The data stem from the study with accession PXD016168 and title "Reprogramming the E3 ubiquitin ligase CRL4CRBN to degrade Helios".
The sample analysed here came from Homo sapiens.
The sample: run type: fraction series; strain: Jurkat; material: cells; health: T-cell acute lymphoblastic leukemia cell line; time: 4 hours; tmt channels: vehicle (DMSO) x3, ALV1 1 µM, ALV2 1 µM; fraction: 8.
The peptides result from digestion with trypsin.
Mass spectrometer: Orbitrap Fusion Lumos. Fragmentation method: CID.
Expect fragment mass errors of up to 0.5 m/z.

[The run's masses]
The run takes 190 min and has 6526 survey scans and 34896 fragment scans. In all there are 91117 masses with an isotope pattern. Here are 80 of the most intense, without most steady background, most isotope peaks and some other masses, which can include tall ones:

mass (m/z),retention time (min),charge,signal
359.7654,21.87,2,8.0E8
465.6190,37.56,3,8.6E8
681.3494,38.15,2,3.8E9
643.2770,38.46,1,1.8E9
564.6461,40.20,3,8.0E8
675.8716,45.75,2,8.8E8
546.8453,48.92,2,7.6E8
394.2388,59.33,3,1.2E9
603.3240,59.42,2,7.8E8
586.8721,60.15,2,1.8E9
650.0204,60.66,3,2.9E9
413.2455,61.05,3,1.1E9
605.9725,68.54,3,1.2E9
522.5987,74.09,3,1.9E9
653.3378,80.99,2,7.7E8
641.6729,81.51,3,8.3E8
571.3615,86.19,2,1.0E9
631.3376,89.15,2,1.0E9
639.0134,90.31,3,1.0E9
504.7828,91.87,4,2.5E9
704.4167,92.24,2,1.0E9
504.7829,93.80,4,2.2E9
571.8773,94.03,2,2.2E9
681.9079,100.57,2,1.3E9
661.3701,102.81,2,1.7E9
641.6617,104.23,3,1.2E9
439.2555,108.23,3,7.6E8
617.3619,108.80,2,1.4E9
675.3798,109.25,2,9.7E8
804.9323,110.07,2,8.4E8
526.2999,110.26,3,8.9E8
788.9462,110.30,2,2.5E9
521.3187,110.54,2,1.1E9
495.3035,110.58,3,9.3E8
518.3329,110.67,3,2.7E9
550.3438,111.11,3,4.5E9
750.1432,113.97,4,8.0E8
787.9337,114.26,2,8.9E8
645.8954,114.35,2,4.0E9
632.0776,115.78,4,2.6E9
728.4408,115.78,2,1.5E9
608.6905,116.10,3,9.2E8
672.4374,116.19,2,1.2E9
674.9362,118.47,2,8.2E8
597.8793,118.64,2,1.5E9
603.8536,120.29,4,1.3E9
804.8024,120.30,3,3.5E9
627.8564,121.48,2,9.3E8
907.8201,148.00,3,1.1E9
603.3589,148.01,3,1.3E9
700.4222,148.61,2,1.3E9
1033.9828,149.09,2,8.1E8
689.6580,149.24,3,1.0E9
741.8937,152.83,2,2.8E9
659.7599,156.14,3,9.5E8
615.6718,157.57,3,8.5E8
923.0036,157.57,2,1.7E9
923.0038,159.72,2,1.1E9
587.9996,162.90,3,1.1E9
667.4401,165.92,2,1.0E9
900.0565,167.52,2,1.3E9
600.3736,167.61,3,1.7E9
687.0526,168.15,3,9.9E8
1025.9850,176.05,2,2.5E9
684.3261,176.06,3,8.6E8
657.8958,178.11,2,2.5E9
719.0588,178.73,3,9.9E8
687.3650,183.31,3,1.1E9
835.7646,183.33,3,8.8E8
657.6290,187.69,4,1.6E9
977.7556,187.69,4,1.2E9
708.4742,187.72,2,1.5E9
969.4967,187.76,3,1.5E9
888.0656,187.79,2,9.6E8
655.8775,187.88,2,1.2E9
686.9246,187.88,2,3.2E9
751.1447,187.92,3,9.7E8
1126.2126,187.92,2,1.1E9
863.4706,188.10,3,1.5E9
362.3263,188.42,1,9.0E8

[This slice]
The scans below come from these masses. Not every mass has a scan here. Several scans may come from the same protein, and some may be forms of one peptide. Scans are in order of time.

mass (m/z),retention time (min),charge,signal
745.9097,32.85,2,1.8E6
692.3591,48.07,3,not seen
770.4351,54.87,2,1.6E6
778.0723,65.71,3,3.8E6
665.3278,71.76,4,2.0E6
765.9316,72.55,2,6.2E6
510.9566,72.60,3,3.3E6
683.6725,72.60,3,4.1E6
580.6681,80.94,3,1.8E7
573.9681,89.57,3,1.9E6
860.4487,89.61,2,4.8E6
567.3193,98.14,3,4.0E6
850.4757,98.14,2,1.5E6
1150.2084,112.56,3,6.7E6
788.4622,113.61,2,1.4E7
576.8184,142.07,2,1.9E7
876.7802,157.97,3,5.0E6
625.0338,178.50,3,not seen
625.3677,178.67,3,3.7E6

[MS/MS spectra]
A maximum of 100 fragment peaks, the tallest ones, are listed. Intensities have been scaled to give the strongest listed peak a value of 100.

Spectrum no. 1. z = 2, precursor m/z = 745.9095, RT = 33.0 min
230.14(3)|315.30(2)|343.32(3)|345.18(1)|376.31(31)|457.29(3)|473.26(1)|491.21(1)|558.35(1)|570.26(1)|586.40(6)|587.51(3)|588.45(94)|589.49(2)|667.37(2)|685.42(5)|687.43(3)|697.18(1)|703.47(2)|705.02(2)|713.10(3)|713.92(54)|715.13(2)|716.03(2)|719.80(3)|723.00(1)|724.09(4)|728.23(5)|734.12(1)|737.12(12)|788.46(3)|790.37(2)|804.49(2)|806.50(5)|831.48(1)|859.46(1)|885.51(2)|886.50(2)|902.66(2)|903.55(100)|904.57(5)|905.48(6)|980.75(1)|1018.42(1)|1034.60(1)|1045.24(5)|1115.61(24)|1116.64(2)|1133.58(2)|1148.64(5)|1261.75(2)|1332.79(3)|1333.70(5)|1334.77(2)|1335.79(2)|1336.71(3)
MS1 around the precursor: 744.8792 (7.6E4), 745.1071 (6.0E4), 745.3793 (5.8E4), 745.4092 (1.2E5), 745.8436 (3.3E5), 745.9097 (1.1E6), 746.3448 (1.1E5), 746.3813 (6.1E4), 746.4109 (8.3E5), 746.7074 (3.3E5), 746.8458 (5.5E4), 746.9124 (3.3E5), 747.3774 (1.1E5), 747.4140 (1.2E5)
Rank 1: (tmt)-LNETTDPDK(tmt)
Certainty: near certain
Fragment matches:
- b1, 343.32
- y1, 376.31
- b2, 457.29
- b3, 586.40
- b3 13C, 587.51
- y3, 588.45
- y3 13C, 589.49
- y4-H2O, 685.42
- b4, 687.43
- y4, 703.47
- precursor-H2O²⁺, 737.12
- b5, 788.46
- b6-H2O, 885.51
- b6, 903.55
- b6 13C, 904.57
- y6, 905.48
- b8, 1115.61
- b8 13C, 1116.64
- y8, 1148.64

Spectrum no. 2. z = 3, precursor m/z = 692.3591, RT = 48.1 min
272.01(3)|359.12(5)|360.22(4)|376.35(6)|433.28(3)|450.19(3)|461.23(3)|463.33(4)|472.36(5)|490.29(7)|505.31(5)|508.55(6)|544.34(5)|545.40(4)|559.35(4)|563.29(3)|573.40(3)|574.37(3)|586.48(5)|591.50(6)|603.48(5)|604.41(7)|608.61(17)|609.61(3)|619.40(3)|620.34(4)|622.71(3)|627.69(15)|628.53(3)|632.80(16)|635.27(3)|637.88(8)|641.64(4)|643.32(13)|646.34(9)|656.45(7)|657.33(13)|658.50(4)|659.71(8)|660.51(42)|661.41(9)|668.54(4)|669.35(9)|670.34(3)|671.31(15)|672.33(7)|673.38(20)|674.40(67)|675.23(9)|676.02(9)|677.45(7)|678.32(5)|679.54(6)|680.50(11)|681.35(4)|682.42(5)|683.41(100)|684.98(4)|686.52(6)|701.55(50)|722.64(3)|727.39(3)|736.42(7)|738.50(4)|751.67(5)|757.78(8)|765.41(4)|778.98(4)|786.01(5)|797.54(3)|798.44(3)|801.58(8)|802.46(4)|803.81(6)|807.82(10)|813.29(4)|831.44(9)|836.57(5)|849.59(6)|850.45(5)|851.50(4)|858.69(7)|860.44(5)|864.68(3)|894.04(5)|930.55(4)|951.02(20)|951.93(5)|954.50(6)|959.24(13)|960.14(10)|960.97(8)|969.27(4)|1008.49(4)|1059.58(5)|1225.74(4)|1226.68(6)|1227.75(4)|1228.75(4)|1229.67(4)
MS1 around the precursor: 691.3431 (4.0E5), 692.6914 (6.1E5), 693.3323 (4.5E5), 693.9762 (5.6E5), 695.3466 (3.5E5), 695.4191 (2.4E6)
Rank 1: (tmt)-Q(deam)ISDGEREELNLTANR
Certainty: near certain
Fragment matches:
- b1, 359.12
- y4, 461.23
- b2, 472.36
- b3, 559.35
- y5, 574.37
- y10²⁺, 608.61
- a4, 646.34
- b4-NH3, 657.33
- b4-NH3 13C, 658.50
- y6-NH3, 671.31
- y6-NH3 13C, 672.33
- b4, 674.40
- b4 13C, 675.23
- y12²⁺, 701.55
- y7, 801.58
- b12²⁺, 807.82
- b6, 860.44
- y8, 930.55
- b15²⁺, 951.02
- y9, 1059.58

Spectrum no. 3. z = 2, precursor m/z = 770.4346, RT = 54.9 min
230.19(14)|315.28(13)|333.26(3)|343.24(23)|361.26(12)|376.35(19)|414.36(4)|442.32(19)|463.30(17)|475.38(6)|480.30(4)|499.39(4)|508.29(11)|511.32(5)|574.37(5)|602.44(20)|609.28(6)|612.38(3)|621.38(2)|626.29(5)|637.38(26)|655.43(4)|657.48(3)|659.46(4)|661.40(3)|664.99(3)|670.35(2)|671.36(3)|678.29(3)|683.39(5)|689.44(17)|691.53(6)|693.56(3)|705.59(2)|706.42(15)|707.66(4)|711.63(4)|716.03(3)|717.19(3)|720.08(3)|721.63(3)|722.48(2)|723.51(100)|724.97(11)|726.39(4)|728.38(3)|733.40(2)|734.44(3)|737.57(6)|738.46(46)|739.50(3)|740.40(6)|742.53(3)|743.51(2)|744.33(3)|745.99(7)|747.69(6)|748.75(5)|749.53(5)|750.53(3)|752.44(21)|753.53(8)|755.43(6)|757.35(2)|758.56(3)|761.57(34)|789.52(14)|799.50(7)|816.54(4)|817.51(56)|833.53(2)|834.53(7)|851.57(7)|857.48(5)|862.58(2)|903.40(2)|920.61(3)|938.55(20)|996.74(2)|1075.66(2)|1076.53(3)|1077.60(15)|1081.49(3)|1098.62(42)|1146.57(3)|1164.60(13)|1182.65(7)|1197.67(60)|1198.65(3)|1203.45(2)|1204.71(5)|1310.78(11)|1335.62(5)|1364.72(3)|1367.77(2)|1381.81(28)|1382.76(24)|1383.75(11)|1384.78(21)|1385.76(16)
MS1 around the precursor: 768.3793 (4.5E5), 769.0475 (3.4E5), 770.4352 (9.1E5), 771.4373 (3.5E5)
Rank 1: (tmt)-IVC(cam)SQPYSK(tmt)
Certainty: near certain
Fragment matches:
- a1, 315.28
- b1, 343.24
- y1, 376.35
- a2, 414.36
- b2, 442.32
- y2, 463.30
- a3, 574.37
- b3, 602.44
- a4, 661.40
- b4-H2O, 671.36
- b4, 689.44
- y4-NH3, 706.42
- y4, 723.51
- precursor-H2O²⁺, 761.57
- a5, 789.52
- b5-H2O, 799.50
- b5, 817.51
- y5-H2O, 833.53
- y5-NH3, 834.53
- y5, 851.57
- y6-H2O, 920.61
- y6, 938.55
- b7, 1077.60
- y7, 1098.62
- b8-H2O, 1146.57
- b8, 1164.60
- y8, 1197.67
- y8 13C, 1198.65

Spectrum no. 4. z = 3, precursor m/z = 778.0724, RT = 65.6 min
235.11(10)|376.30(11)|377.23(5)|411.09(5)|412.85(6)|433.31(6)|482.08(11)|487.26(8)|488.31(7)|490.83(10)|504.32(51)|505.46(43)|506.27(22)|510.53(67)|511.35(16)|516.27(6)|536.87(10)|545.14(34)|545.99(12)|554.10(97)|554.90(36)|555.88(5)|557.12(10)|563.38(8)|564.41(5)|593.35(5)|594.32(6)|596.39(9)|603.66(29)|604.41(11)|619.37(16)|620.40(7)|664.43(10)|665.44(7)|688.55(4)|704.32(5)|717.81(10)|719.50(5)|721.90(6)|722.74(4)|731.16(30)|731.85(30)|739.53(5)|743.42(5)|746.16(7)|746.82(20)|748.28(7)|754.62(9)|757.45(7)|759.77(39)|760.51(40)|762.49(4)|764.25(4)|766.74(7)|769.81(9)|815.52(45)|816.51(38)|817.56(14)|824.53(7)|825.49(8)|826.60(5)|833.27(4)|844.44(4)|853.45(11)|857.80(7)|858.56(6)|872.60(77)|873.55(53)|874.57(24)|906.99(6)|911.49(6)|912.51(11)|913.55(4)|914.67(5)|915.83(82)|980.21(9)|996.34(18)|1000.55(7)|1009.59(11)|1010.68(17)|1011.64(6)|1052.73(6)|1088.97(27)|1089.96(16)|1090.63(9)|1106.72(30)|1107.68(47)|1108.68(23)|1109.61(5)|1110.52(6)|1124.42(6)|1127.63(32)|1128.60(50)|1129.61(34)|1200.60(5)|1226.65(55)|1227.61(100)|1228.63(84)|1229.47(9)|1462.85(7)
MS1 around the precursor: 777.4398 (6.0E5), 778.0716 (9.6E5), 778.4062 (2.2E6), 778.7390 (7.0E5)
Rank 1: (tmt)-LYSAC(cam)SSEVPHGPVDQK(tmt)
Certainty: near certain
Fragment matches:
- y1, 376.30
- y2, 504.32
- y8²⁺, 554.10
- y13³⁺, 557.12
- b3, 593.35
- y9²⁺, 603.66
- y3, 619.37
- y3 13C, 620.40
- b4, 664.43
- b11-H2O²⁺, 721.90
- b11²⁺, 731.16
- b12²⁺, 759.77
- y5, 815.52
- b5, 824.53
- y6, 872.60
- y6 13C, 873.55
- b6, 911.49
- y7, 1009.59
- y8, 1106.72
- b8, 1127.63
- b9, 1226.65

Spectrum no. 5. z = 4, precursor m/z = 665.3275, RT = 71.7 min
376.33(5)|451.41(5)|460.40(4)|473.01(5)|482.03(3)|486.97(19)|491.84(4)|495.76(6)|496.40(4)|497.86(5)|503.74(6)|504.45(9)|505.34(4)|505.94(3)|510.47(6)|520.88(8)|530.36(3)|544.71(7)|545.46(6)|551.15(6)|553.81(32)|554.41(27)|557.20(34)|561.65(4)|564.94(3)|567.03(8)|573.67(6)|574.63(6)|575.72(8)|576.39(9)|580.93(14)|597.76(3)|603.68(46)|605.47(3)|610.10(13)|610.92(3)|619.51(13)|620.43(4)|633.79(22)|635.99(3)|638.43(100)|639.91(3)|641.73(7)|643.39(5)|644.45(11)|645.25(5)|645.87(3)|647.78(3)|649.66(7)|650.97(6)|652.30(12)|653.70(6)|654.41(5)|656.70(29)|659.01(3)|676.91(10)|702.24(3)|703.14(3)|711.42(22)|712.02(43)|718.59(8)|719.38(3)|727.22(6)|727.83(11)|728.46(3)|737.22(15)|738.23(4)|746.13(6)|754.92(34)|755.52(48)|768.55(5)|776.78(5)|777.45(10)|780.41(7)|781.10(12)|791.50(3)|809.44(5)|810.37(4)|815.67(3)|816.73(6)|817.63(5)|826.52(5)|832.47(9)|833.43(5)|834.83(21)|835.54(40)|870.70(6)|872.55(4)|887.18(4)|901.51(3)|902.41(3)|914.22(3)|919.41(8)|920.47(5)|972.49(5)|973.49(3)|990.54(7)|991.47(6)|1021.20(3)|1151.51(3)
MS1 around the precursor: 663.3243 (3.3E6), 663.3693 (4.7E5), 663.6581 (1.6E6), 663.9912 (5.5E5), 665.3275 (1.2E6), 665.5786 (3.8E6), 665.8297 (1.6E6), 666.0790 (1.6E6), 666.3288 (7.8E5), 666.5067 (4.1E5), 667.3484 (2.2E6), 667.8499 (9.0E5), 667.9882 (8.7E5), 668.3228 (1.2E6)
Against scan 4, this peptide measures about 326.09 Da heavier. Shared peaks include that scan's y1, y2, y6, y8²⁺ and y13³⁺. Shifted by that mass: that scan's b3 to 919.41 (b8 here), b4 to 990.54 (b9 here).
Rank 1: SHLMSLYSAC(cam)SSEVPHGPVDQK(tmt)
Certainty: near certain
Fragment matches:
- y1, 376.33
- y2, 504.45
- y8²⁺, 553.81
- y13³⁺, 557.20
- y14³⁺, 580.93
- y9²⁺ or y15-H2O³⁺, 603.68
- y3 or b11²⁺, 619.51
- y11²⁺, 711.42
- y4 or b13-H2O²⁺, 718.59
- y12²⁺, 754.92
- b7, 832.47
- b7 13C, 833.43
- y13²⁺, 834.83
- y6, 872.55
- b8, 919.41
- b8 13C, 920.47
- b9, 990.54

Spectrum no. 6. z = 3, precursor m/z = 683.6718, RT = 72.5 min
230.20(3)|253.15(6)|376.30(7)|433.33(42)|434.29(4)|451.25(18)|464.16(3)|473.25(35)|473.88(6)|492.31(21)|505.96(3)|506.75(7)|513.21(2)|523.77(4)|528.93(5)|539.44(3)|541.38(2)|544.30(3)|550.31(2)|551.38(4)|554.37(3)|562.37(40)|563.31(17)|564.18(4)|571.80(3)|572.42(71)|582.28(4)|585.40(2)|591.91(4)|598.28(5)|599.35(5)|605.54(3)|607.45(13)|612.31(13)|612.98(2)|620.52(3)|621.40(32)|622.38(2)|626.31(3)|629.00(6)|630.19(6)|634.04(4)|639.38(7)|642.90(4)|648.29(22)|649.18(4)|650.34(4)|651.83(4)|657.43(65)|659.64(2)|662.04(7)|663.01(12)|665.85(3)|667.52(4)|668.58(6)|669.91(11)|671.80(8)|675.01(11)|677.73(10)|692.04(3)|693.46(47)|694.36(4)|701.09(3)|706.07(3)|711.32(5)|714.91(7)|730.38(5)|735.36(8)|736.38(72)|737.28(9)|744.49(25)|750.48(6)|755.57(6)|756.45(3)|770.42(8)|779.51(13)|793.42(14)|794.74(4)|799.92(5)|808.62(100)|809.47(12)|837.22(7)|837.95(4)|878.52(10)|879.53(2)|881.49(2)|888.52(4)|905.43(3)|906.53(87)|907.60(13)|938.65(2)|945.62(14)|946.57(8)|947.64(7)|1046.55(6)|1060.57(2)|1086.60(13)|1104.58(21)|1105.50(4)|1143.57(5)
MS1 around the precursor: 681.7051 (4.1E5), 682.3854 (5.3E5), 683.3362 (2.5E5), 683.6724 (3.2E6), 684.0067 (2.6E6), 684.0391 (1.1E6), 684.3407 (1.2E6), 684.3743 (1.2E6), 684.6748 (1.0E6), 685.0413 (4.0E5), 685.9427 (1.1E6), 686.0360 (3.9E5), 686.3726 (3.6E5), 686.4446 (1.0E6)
Rank 1: (tmt)-FDEN(deam)GLPTHDMEGK(tmt)
Certainty: near certain
Fragment matches:
- y1, 376.30
- y2, 433.33
- y2 13C, 434.29
- y6²⁺, 473.25
- b2, 492.31
- y7²⁺, 523.77
- y3, 562.37
- y3 13C, 563.31
- y8²⁺, 572.42
- b9-H2O²⁺, 612.31
- b3 or b9²⁺, 621.40
- y9²⁺, 629.00
- y10²⁺, 657.43
- b10-H2O²⁺, 669.91
- precursor-H2O³⁺, 677.73
- y4, 693.46
- y4 13C, 694.36
- y11²⁺, 714.91
- b11-H2O²⁺, 735.36
- b4, 736.38
- b4 13C, 737.28
- b11²⁺, 744.49
- y12-H2O²⁺, 770.42
- y12²⁺, 779.51
- b5, 793.42
- y5 or b12²⁺, 808.62
- a6, 878.52
- b6-H2O, 888.52
- b6, 906.53
- b6 13C, 907.60
- y6, 945.62
- y6 13C, 946.57
- y7, 1046.55
- b8-H2O, 1086.60
- b8, 1104.58
- b8 13C, 1105.50
- y8, 1143.57

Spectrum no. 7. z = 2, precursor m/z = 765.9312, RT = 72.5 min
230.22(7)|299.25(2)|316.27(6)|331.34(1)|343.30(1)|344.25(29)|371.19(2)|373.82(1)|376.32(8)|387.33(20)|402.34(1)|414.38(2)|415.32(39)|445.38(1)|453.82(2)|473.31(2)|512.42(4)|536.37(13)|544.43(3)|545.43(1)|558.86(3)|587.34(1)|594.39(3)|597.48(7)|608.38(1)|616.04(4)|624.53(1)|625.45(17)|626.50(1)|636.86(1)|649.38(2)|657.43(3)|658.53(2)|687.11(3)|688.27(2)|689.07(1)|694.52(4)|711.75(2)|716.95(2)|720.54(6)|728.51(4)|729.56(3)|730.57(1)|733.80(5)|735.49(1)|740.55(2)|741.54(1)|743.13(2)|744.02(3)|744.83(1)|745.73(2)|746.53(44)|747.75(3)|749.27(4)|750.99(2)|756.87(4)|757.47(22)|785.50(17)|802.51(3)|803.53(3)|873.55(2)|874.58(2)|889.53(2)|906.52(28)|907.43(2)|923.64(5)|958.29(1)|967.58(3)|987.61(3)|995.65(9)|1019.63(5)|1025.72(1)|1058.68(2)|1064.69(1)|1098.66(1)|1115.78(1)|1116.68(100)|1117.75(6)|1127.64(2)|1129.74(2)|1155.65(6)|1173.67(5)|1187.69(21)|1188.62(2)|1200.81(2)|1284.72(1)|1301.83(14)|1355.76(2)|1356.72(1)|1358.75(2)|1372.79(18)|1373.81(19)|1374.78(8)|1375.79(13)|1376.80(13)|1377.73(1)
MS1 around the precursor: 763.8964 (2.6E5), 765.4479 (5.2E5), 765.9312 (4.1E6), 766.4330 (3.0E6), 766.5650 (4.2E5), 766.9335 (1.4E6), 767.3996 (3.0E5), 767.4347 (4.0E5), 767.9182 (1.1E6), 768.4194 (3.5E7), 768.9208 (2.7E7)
Rank 1: (tmt)-NAPIC(cam)PLC(cam)K(tmt)
Certainty: near certain
Fragment matches:
- a1, 316.27
- b1, 344.25
- y1, 376.32
- a2, 387.33
- b2, 415.32
- b3, 512.42
- y2, 536.37
- y7²⁺, 558.86
- y8²⁺, 594.39
- a4, 597.48
- b4, 625.45
- b4 13C, 626.50
- y3, 649.38
- y4-H2O, 728.51
- y4, 746.53
- b5, 785.50
- y5-NH3, 889.53
- y5, 906.52
- y5 13C, 907.43
- a7, 967.58
- b7, 995.65
- y6, 1019.63
- y7, 1116.68
- y7 13C, 1117.75
- b8, 1155.65
- y8, 1187.69
- y8 13C, 1188.62

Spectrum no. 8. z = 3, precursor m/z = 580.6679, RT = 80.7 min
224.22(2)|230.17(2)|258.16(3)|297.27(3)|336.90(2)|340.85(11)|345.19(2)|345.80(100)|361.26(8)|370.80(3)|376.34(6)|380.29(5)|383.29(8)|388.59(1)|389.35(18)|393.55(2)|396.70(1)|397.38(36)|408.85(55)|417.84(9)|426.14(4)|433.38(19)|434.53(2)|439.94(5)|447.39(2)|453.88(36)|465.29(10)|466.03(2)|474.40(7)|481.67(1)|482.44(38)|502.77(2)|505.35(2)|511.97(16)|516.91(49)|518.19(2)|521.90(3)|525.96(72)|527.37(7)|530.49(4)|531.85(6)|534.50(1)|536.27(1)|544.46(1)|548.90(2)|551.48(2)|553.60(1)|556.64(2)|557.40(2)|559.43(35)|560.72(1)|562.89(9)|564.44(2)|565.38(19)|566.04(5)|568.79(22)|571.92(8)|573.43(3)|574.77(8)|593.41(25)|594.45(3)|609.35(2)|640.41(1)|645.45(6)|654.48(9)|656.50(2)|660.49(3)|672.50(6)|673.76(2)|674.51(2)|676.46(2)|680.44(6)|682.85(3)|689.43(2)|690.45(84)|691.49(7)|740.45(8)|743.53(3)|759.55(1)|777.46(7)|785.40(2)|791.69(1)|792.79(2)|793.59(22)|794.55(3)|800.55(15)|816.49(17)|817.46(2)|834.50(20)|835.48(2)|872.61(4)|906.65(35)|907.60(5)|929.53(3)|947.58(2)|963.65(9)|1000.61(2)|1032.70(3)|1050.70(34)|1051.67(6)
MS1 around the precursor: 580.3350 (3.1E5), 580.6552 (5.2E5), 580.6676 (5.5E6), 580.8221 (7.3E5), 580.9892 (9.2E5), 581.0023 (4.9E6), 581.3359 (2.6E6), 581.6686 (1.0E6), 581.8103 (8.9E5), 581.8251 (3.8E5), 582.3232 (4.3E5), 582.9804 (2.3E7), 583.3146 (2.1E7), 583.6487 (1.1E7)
Rank 1: (tmt)-HIEALLGSPC(cam)GK(tmt)
Certainty: near certain
Fragment matches:
- y3²⁺, 297.27
- b4²⁺, 340.85
- y4²⁺, 345.80
- y1, 376.34
- y5²⁺, 389.35
- b5²⁺, 397.38
- y6²⁺, 417.84
- y2, 433.38
- y2 13C, 434.53
- b6²⁺, 453.88
- y7-H2O²⁺, 465.29
- y7²⁺, 474.40
- b7²⁺, 482.44
- b8-H2O²⁺, 516.91
- b8²⁺, 525.96
- b9-H2O²⁺, 565.38
- y3, 593.41
- y3 13C, 594.45
- b10²⁺, 654.48
- b4, 680.44
- y4, 690.45
- y4 13C, 691.49
- y5, 777.46
- b5, 793.59
- b5 13C, 794.55
- y6-H2O, 816.49
- y6, 834.50
- y6 13C, 835.48
- b6, 906.65
- b6 13C, 907.60
- b7, 963.65
- b8-H2O, 1032.70
- b8, 1050.70
- b8 13C, 1051.67

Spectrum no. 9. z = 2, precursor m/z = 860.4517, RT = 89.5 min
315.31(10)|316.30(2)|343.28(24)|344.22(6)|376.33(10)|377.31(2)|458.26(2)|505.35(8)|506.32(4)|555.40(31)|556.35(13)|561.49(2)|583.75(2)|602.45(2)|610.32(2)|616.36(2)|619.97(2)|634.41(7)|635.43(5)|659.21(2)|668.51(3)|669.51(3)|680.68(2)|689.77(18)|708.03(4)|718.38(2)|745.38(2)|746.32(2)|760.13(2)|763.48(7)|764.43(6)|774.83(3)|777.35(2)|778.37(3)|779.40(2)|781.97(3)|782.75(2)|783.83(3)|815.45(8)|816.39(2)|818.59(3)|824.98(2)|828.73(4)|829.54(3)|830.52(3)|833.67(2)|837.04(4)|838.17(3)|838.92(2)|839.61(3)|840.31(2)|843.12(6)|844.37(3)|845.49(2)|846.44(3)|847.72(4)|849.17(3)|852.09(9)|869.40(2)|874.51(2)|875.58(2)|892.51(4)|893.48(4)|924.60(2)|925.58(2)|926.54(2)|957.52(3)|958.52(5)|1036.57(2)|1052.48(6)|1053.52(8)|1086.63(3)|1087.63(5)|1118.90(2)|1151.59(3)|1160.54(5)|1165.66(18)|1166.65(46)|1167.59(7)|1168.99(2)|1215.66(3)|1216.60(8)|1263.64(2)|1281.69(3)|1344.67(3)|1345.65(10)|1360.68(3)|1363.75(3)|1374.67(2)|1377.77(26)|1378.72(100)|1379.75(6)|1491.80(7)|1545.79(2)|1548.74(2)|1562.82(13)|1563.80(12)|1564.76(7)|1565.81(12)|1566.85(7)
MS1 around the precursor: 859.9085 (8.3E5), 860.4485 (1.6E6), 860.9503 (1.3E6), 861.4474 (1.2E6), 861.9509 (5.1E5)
Rank 1: (tmt)-LPDLC(cam)EEEEK(tmt)
Certainty: near certain
Fragment matches:
- a1, 315.31
- b1, 343.28
- y1, 376.33
- y1 13C, 377.31
- y2, 505.35
- b3, 555.40
- b3 13C, 556.35
- y3, 634.41
- b4, 668.51
- y9²⁺, 689.77
- y4, 763.48
- y5-H2O, 874.51
- y5, 892.51
- b6, 957.52
- y6, 1052.48
- b7, 1086.63
- y7, 1165.66
- b8, 1215.66
- b9, 1344.67
- y9-NH3, 1360.68
- y9, 1377.77

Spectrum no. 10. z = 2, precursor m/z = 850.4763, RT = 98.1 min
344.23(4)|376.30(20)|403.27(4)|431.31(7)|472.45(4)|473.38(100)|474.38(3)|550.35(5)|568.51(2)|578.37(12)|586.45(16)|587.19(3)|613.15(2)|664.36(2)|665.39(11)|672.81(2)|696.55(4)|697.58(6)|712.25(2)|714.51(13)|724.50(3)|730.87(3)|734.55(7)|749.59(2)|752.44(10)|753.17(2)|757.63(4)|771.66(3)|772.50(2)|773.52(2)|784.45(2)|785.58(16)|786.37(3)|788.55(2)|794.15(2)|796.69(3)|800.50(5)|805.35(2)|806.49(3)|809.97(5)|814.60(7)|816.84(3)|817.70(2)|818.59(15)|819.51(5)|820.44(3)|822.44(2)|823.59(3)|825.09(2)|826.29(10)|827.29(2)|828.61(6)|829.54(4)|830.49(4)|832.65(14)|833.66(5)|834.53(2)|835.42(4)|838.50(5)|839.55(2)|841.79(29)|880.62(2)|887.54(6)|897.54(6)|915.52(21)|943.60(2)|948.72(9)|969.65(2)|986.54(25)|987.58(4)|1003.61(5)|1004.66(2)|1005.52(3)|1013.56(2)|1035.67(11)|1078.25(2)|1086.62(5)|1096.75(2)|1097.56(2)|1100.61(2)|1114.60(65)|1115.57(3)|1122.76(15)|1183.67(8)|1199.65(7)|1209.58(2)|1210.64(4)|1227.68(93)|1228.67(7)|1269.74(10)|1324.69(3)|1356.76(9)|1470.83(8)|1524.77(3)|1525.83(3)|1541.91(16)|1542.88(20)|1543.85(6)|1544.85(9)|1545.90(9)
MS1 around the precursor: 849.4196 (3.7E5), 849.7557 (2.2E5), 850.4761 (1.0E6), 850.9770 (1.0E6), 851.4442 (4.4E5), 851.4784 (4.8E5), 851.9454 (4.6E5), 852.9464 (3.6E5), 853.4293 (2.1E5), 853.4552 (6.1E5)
Rank 1: (tmt)-NSFSSYAQLPK(tmt)
Certainty: near certain
Fragment matches:
- b1, 344.23
- y1, 376.30
- a2, 403.27
- b2, 431.31
- y2, 473.38
- y2 13C, 474.38
- a3, 550.35
- y3-H2O, 568.51
- b3, 578.37
- y3, 586.45
- b4, 665.39
- y4-H2O, 696.55
- y4-NH3, 697.58
- y4, 714.51
- b5, 752.44
- y5, 785.58
- precursor-H2O²⁺, 841.79
- a6, 887.54
- b6-H2O, 897.54
- b6, 915.52
- y6, 948.72
- b7, 986.54
- b7 13C, 987.58
- y7, 1035.67
- a8, 1086.62
- b8, 1114.60
- b8 13C, 1115.57
- y8, 1122.76
- a9, 1199.65
- b9-H2O, 1209.58
- b9-NH3, 1210.64
- b9, 1227.68
- b9 13C, 1228.67
- y9, 1269.74
- b10, 1324.69
- y10, 1356.76

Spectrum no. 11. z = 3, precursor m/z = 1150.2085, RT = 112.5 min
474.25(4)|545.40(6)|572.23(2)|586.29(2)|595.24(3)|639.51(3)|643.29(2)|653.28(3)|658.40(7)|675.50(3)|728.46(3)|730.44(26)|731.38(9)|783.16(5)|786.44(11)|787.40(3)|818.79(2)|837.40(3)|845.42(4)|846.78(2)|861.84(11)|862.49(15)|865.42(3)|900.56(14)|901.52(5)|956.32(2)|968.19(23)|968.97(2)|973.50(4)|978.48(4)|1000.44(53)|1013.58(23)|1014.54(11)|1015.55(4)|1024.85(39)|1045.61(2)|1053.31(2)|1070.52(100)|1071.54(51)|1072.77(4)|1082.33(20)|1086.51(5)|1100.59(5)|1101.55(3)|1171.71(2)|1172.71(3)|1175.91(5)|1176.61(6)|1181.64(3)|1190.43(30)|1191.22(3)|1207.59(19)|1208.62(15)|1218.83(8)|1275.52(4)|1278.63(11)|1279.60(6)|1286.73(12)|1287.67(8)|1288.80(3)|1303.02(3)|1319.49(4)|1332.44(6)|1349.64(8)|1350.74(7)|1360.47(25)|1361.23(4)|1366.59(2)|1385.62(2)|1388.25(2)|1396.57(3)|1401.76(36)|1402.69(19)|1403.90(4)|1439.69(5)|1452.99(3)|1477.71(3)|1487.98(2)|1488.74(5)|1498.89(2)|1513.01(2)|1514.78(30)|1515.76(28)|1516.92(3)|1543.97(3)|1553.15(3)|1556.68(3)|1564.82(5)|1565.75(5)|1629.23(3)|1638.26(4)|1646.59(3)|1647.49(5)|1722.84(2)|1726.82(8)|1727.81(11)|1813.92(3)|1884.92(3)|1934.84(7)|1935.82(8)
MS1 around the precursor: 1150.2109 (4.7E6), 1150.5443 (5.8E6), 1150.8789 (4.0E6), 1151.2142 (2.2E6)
Rank 1: (tmt)-DEALQNISADDLPDSASQAAHPQDSAFSYR
Certainty: near certain
Fragment matches:
- b2, 474.25
- b3, 545.40
- y4, 572.23
- y5, 643.29
- b4, 658.40
- y6, 730.44
- y6 13C, 731.38
- b5, 786.44
- b5 13C, 787.40
- y7, 845.42
- y16²⁺, 861.84
- b6, 900.56
- b6 13C, 901.52
- y18²⁺, 968.19
- y8, 973.50
- b7, 1013.58
- b7 13C, 1014.54
- y19²⁺, 1024.85
- y9, 1070.52
- y9 13C, 1071.54
- y20²⁺, 1082.33
- b8, 1100.59
- b8 13C, 1101.55
- b9, 1171.71
- b21²⁺, 1190.43
- y10, 1207.59
- y10 13C, 1208.62
- y11, 1278.63
- y11 13C, 1279.60
- b10, 1286.73
- b10 13C, 1287.67
- y12, 1349.64
- y12 13C, 1350.74
- b24²⁺, 1360.47
- b11, 1401.76
- b11 13C, 1402.69
- y13, 1477.71
- b12, 1514.78
- b12 13C, 1515.76
- y14, 1564.82
- y14 13C, 1565.75
- y16, 1722.84
- b14, 1726.82
- b15, 1813.92
- b16, 1884.92
- y18, 1934.84
- y18 13C, 1935.82

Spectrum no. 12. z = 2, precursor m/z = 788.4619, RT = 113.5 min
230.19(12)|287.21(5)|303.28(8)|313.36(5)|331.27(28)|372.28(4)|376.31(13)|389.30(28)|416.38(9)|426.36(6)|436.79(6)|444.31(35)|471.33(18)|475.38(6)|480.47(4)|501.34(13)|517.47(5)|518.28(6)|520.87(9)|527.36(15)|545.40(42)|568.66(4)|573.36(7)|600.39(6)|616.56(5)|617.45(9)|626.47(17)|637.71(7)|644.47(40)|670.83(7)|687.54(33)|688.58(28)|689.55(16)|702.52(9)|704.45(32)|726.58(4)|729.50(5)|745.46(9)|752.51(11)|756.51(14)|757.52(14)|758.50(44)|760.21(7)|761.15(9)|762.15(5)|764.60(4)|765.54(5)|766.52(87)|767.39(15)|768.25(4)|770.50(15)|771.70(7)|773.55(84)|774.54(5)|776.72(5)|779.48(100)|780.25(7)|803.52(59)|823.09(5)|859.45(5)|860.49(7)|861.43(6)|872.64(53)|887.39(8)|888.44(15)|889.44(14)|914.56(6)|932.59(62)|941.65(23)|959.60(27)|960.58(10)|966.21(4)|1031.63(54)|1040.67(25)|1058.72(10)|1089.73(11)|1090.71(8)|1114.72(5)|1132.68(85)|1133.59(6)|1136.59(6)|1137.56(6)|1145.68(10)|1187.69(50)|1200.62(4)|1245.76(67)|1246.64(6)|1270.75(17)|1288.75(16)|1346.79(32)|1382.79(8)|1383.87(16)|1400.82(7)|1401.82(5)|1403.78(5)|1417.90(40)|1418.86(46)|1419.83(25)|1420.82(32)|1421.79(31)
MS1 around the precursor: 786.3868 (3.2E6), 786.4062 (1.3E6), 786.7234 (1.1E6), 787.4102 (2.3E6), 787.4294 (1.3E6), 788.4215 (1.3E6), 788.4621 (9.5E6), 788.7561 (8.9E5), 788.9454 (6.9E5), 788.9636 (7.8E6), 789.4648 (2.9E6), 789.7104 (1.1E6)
Rank 1: (tmt)-TLTVEVSVETIR
Certainty: near certain
Fragment matches:
- a1, 303.28
- b1, 331.27
- y3-NH3, 372.28
- y3, 389.30
- a2, 416.38
- b2-H2O, 426.36
- b2, 444.31
- y4-NH3, 501.34
- a3, 517.47
- y4, 518.28
- b3-H2O, 527.36
- b3, 545.40
- y5-NH3, 600.39
- a4, 616.56
- y5, 617.45
- b4-H2O, 626.47
- b4, 644.47
- y6, 704.45
- a5, 745.46
- b5-NH3, 756.51
- b5, 773.55
- b5 13C, 774.54
- precursor-H2O²⁺, 779.48
- y7, 803.52
- b6, 872.64
- y8-H2O, 914.56
- y8, 932.59
- b7-H2O, 941.65
- b7, 959.60
- b7 13C, 960.58
- y9, 1031.63
- b8-H2O, 1040.67
- b8, 1058.72
- y10-H2O, 1114.72
- y10, 1132.68
- y10 13C, 1133.59
- b9, 1187.69
- y11, 1245.76
- y11 13C, 1246.64
- b10-H2O, 1270.75
- b10, 1288.75
- b11-H2O, 1383.87
- b11, 1401.82

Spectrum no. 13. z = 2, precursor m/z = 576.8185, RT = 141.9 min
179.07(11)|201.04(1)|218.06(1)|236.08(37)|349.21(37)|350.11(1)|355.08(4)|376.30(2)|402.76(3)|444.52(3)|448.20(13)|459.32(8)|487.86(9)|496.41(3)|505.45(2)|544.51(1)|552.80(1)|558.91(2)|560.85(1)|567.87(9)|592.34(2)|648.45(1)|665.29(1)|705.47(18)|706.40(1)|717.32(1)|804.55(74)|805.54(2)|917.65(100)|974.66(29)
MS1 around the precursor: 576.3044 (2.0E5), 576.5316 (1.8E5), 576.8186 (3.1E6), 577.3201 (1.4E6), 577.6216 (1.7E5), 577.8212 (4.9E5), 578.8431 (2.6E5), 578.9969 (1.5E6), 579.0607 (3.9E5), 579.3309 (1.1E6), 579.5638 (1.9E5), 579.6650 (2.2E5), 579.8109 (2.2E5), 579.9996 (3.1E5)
Rank 1: (tmt)-FQSIVIGC(cam)
Certainty: near certain
Fragment matches:
- y1, 179.07
- y2, 236.08
- y3, 349.21
- y3 13C, 350.11
- y4, 448.20
- precursor-H2O²⁺, 567.87
- b3, 592.34
- b4, 705.47
- b4 13C, 706.40
- b5, 804.55
- b5 13C, 805.54
- b6, 917.65
- b7, 974.66

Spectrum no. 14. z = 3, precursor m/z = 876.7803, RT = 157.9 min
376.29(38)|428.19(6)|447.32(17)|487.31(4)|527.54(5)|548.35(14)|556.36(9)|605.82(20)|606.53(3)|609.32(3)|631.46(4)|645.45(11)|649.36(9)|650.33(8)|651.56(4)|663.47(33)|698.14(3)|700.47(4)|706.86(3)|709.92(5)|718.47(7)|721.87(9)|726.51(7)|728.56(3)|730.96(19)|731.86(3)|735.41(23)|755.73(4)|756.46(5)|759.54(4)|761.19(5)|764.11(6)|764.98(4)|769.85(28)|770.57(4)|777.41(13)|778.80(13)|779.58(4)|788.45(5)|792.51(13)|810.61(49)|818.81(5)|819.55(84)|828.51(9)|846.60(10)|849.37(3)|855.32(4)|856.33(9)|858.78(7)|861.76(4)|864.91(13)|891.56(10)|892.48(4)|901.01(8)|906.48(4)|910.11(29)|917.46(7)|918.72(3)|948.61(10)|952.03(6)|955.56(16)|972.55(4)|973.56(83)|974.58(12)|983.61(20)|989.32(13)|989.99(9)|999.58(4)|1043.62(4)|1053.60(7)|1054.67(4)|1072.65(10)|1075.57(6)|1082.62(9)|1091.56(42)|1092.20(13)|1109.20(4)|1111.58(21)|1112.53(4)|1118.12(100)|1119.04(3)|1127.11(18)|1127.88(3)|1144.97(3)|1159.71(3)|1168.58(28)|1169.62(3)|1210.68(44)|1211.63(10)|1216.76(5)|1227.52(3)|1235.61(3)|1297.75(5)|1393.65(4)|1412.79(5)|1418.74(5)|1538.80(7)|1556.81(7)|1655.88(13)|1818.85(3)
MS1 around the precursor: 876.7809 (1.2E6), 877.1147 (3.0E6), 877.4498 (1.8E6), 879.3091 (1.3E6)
Rank 1: (tmt)-IVDNGYGYVSN(deam)GSVYFDTAK(tmt)
Certainty: near certain
Fragment matches:
- y1, 376.29
- y2, 447.32
- y6²⁺, 487.31
- y3, 548.35
- b8²⁺, 556.36
- b9²⁺, 605.82
- y4-H2O, 645.45
- b10²⁺, 649.36
- y4, 663.47
- a5, 700.47
- b11²⁺, 706.86
- y11²⁺, 709.92
- b12-H2O²⁺, 726.51
- b5, 728.56
- b12²⁺, 735.41
- y12²⁺, 759.54
- b13-H2O²⁺, 769.85
- b13²⁺, 778.80
- y5-H2O, 792.51
- y5, 810.61
- b14-H2O²⁺, 819.55
- b14²⁺, 828.51
- b6, 891.56
- b6 13C, 892.48
- b15-H2O²⁺, 901.01
- b15²⁺, 910.11
- b7, 948.61
- y6-H2O, 955.56
- y6, 973.56
- y6 13C, 974.58
- b16²⁺, 983.61
- y7, 1072.65
- b18-H2O²⁺, 1082.62
- b18²⁺, 1091.56
- b8, 1111.58
- b8 13C, 1112.53
- b19-H2O²⁺, 1118.12
- b19²⁺, 1127.11
- y8, 1159.71
- b9, 1210.68
- b9 13C, 1211.63
- y9, 1216.76
- b10, 1297.75
- b11, 1412.79
- y11, 1418.74
- b13-H2O, 1538.80
- b13, 1556.81
- b14, 1655.88
- b15, 1818.85

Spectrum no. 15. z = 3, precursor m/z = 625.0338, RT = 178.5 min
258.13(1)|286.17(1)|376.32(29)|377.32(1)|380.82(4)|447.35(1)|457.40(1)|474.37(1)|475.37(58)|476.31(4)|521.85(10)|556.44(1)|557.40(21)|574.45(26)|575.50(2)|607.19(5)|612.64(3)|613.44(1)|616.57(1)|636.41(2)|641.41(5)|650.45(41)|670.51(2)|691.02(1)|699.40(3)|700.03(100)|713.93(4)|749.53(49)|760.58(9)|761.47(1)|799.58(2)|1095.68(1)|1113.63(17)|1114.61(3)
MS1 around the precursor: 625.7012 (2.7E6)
Rank 1: (tmt)-DILVEADGAWVVK(tmt)
Certainty: near certain
Fragment matches:
- y1, 376.32
- y1 13C, 377.32
- y4²⁺, 380.82
- y2, 475.37
- y2 13C, 476.31
- b8²⁺, 521.85
- b9²⁺ or y3-NH3, 557.40
- y3, 574.45
- y3 13C, 575.50
- b10-H2O²⁺, 641.41
- b10²⁺, 650.45
- b4, 670.51
- y11-H2O²⁺, 699.40
- b11²⁺, 700.03
- b12²⁺, 749.53
- y4, 760.58
- y4 13C, 761.47
- b9, 1113.63
- b9 13C, 1114.61

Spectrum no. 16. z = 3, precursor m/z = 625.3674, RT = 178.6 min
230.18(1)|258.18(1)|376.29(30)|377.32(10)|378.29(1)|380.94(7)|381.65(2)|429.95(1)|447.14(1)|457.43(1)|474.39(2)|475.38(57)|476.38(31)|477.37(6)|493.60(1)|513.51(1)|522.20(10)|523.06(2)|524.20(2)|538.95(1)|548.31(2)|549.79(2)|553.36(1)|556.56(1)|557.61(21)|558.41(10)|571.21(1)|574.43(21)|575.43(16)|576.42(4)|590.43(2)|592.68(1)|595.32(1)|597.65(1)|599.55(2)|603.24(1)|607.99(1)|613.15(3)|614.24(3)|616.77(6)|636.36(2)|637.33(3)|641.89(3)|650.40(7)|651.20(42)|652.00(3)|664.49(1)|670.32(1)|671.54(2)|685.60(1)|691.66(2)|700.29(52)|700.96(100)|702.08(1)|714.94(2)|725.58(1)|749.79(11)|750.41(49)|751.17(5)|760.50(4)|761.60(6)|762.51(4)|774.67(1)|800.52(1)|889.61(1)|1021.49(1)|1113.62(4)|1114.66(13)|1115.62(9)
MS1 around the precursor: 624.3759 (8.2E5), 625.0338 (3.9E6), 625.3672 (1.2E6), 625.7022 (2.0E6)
Rank 1: (tmt)-DILVEADGAWVVK(tmt) selected as M+1
Certainty: near certain
Fragment matches:
- y1, 376.29
- y1 13C, 377.32
- y4²⁺, 380.94
- y2, 475.38
- b8²⁺, 522.20
- b9²⁺, 557.61
- y3, 574.43
- b10²⁺, 650.40
- b11²⁺, 700.29
- b12²⁺, 749.79
- y4, 760.50
- b9, 1113.62

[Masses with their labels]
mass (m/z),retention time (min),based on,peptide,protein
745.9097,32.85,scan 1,(tmt)-LNETTDPDK(tmt),CARS1 (or a close relative)
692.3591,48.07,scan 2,(tmt)-Q(deam)ISDGEREELNLTANR,BAG2
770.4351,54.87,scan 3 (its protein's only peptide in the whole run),(tmt)-IVC(cam)SQPYSK(tmt),XRCC1 (rests on one peptide)
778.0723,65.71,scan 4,(tmt)-LYSAC(cam)SSEVPHGPVDQK(tmt),BAG2
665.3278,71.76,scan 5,SHLMSLYSAC(cam)SSEVPHGPVDQK(tmt),BAG2
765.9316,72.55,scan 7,(tmt)-NAPIC(cam)PLC(cam)K(tmt),ZC4H2
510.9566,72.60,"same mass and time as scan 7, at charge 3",(tmt)-NAPIC(cam)PLC(cam)K(tmt),ZC4H2
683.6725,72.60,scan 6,(tmt)-FDEN(deam)GLPTHDMEGK(tmt),CARS1 (or a close relative)
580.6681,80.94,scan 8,(tmt)-HIEALLGSPC(cam)GK(tmt),CARS1
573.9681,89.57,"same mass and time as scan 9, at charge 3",(tmt)-LPDLC(cam)EEEEK(tmt),ZC4H2
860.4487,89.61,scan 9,(tmt)-LPDLC(cam)EEEEK(tmt),ZC4H2
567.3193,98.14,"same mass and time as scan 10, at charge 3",(tmt)-NSFSSYAQLPK(tmt),VIPAS39
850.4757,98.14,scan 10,(tmt)-NSFSSYAQLPK(tmt),VIPAS39
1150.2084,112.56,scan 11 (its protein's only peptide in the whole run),(tmt)-DEALQNISADDLPDSASQAAHPQDSAFSYR,GAPVD1 (rests on one peptide)
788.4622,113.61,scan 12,(tmt)-TLTVEVSVETIR,BAG2
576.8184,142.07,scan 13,(tmt)-FQSIVIGC(cam),BAG2
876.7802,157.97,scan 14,(tmt)-IVDNGYGYVSN(deam)GSVYFDTAK(tmt),CARS1 (or a close relative)
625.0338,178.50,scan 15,(tmt)-DILVEADGAWVVK(tmt),STK38L
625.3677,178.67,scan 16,(tmt)-DILVEADGAWVVK(tmt) selected as M+1,STK38L

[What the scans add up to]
- Scans 1, 6, 8 and 14: 4 peptides of Isoform 3 of Cysteine--tRNA ligase, cytoplasmic (CARS1, P49589-3). These scans cover residues 72-83, 223-231, 338-357 and 784-797 of its 831 residues. 3 of the peptides could also come from a close relative.
- Scans 2, 4, 5, 12 and 13: 5 peptides of BAG family molecular chaperone regulator 2 (BAG2, O95816). These scans cover residues 71-86, 91-102 and 133-162 of its 211 residues.
- Scans 7 and 9: 2 peptides of Zinc finger C4H2 domain-containing protein (ZC4H2, Q9NQZ6). These scans cover residues 120-129 and 199-207 of its 224 residues.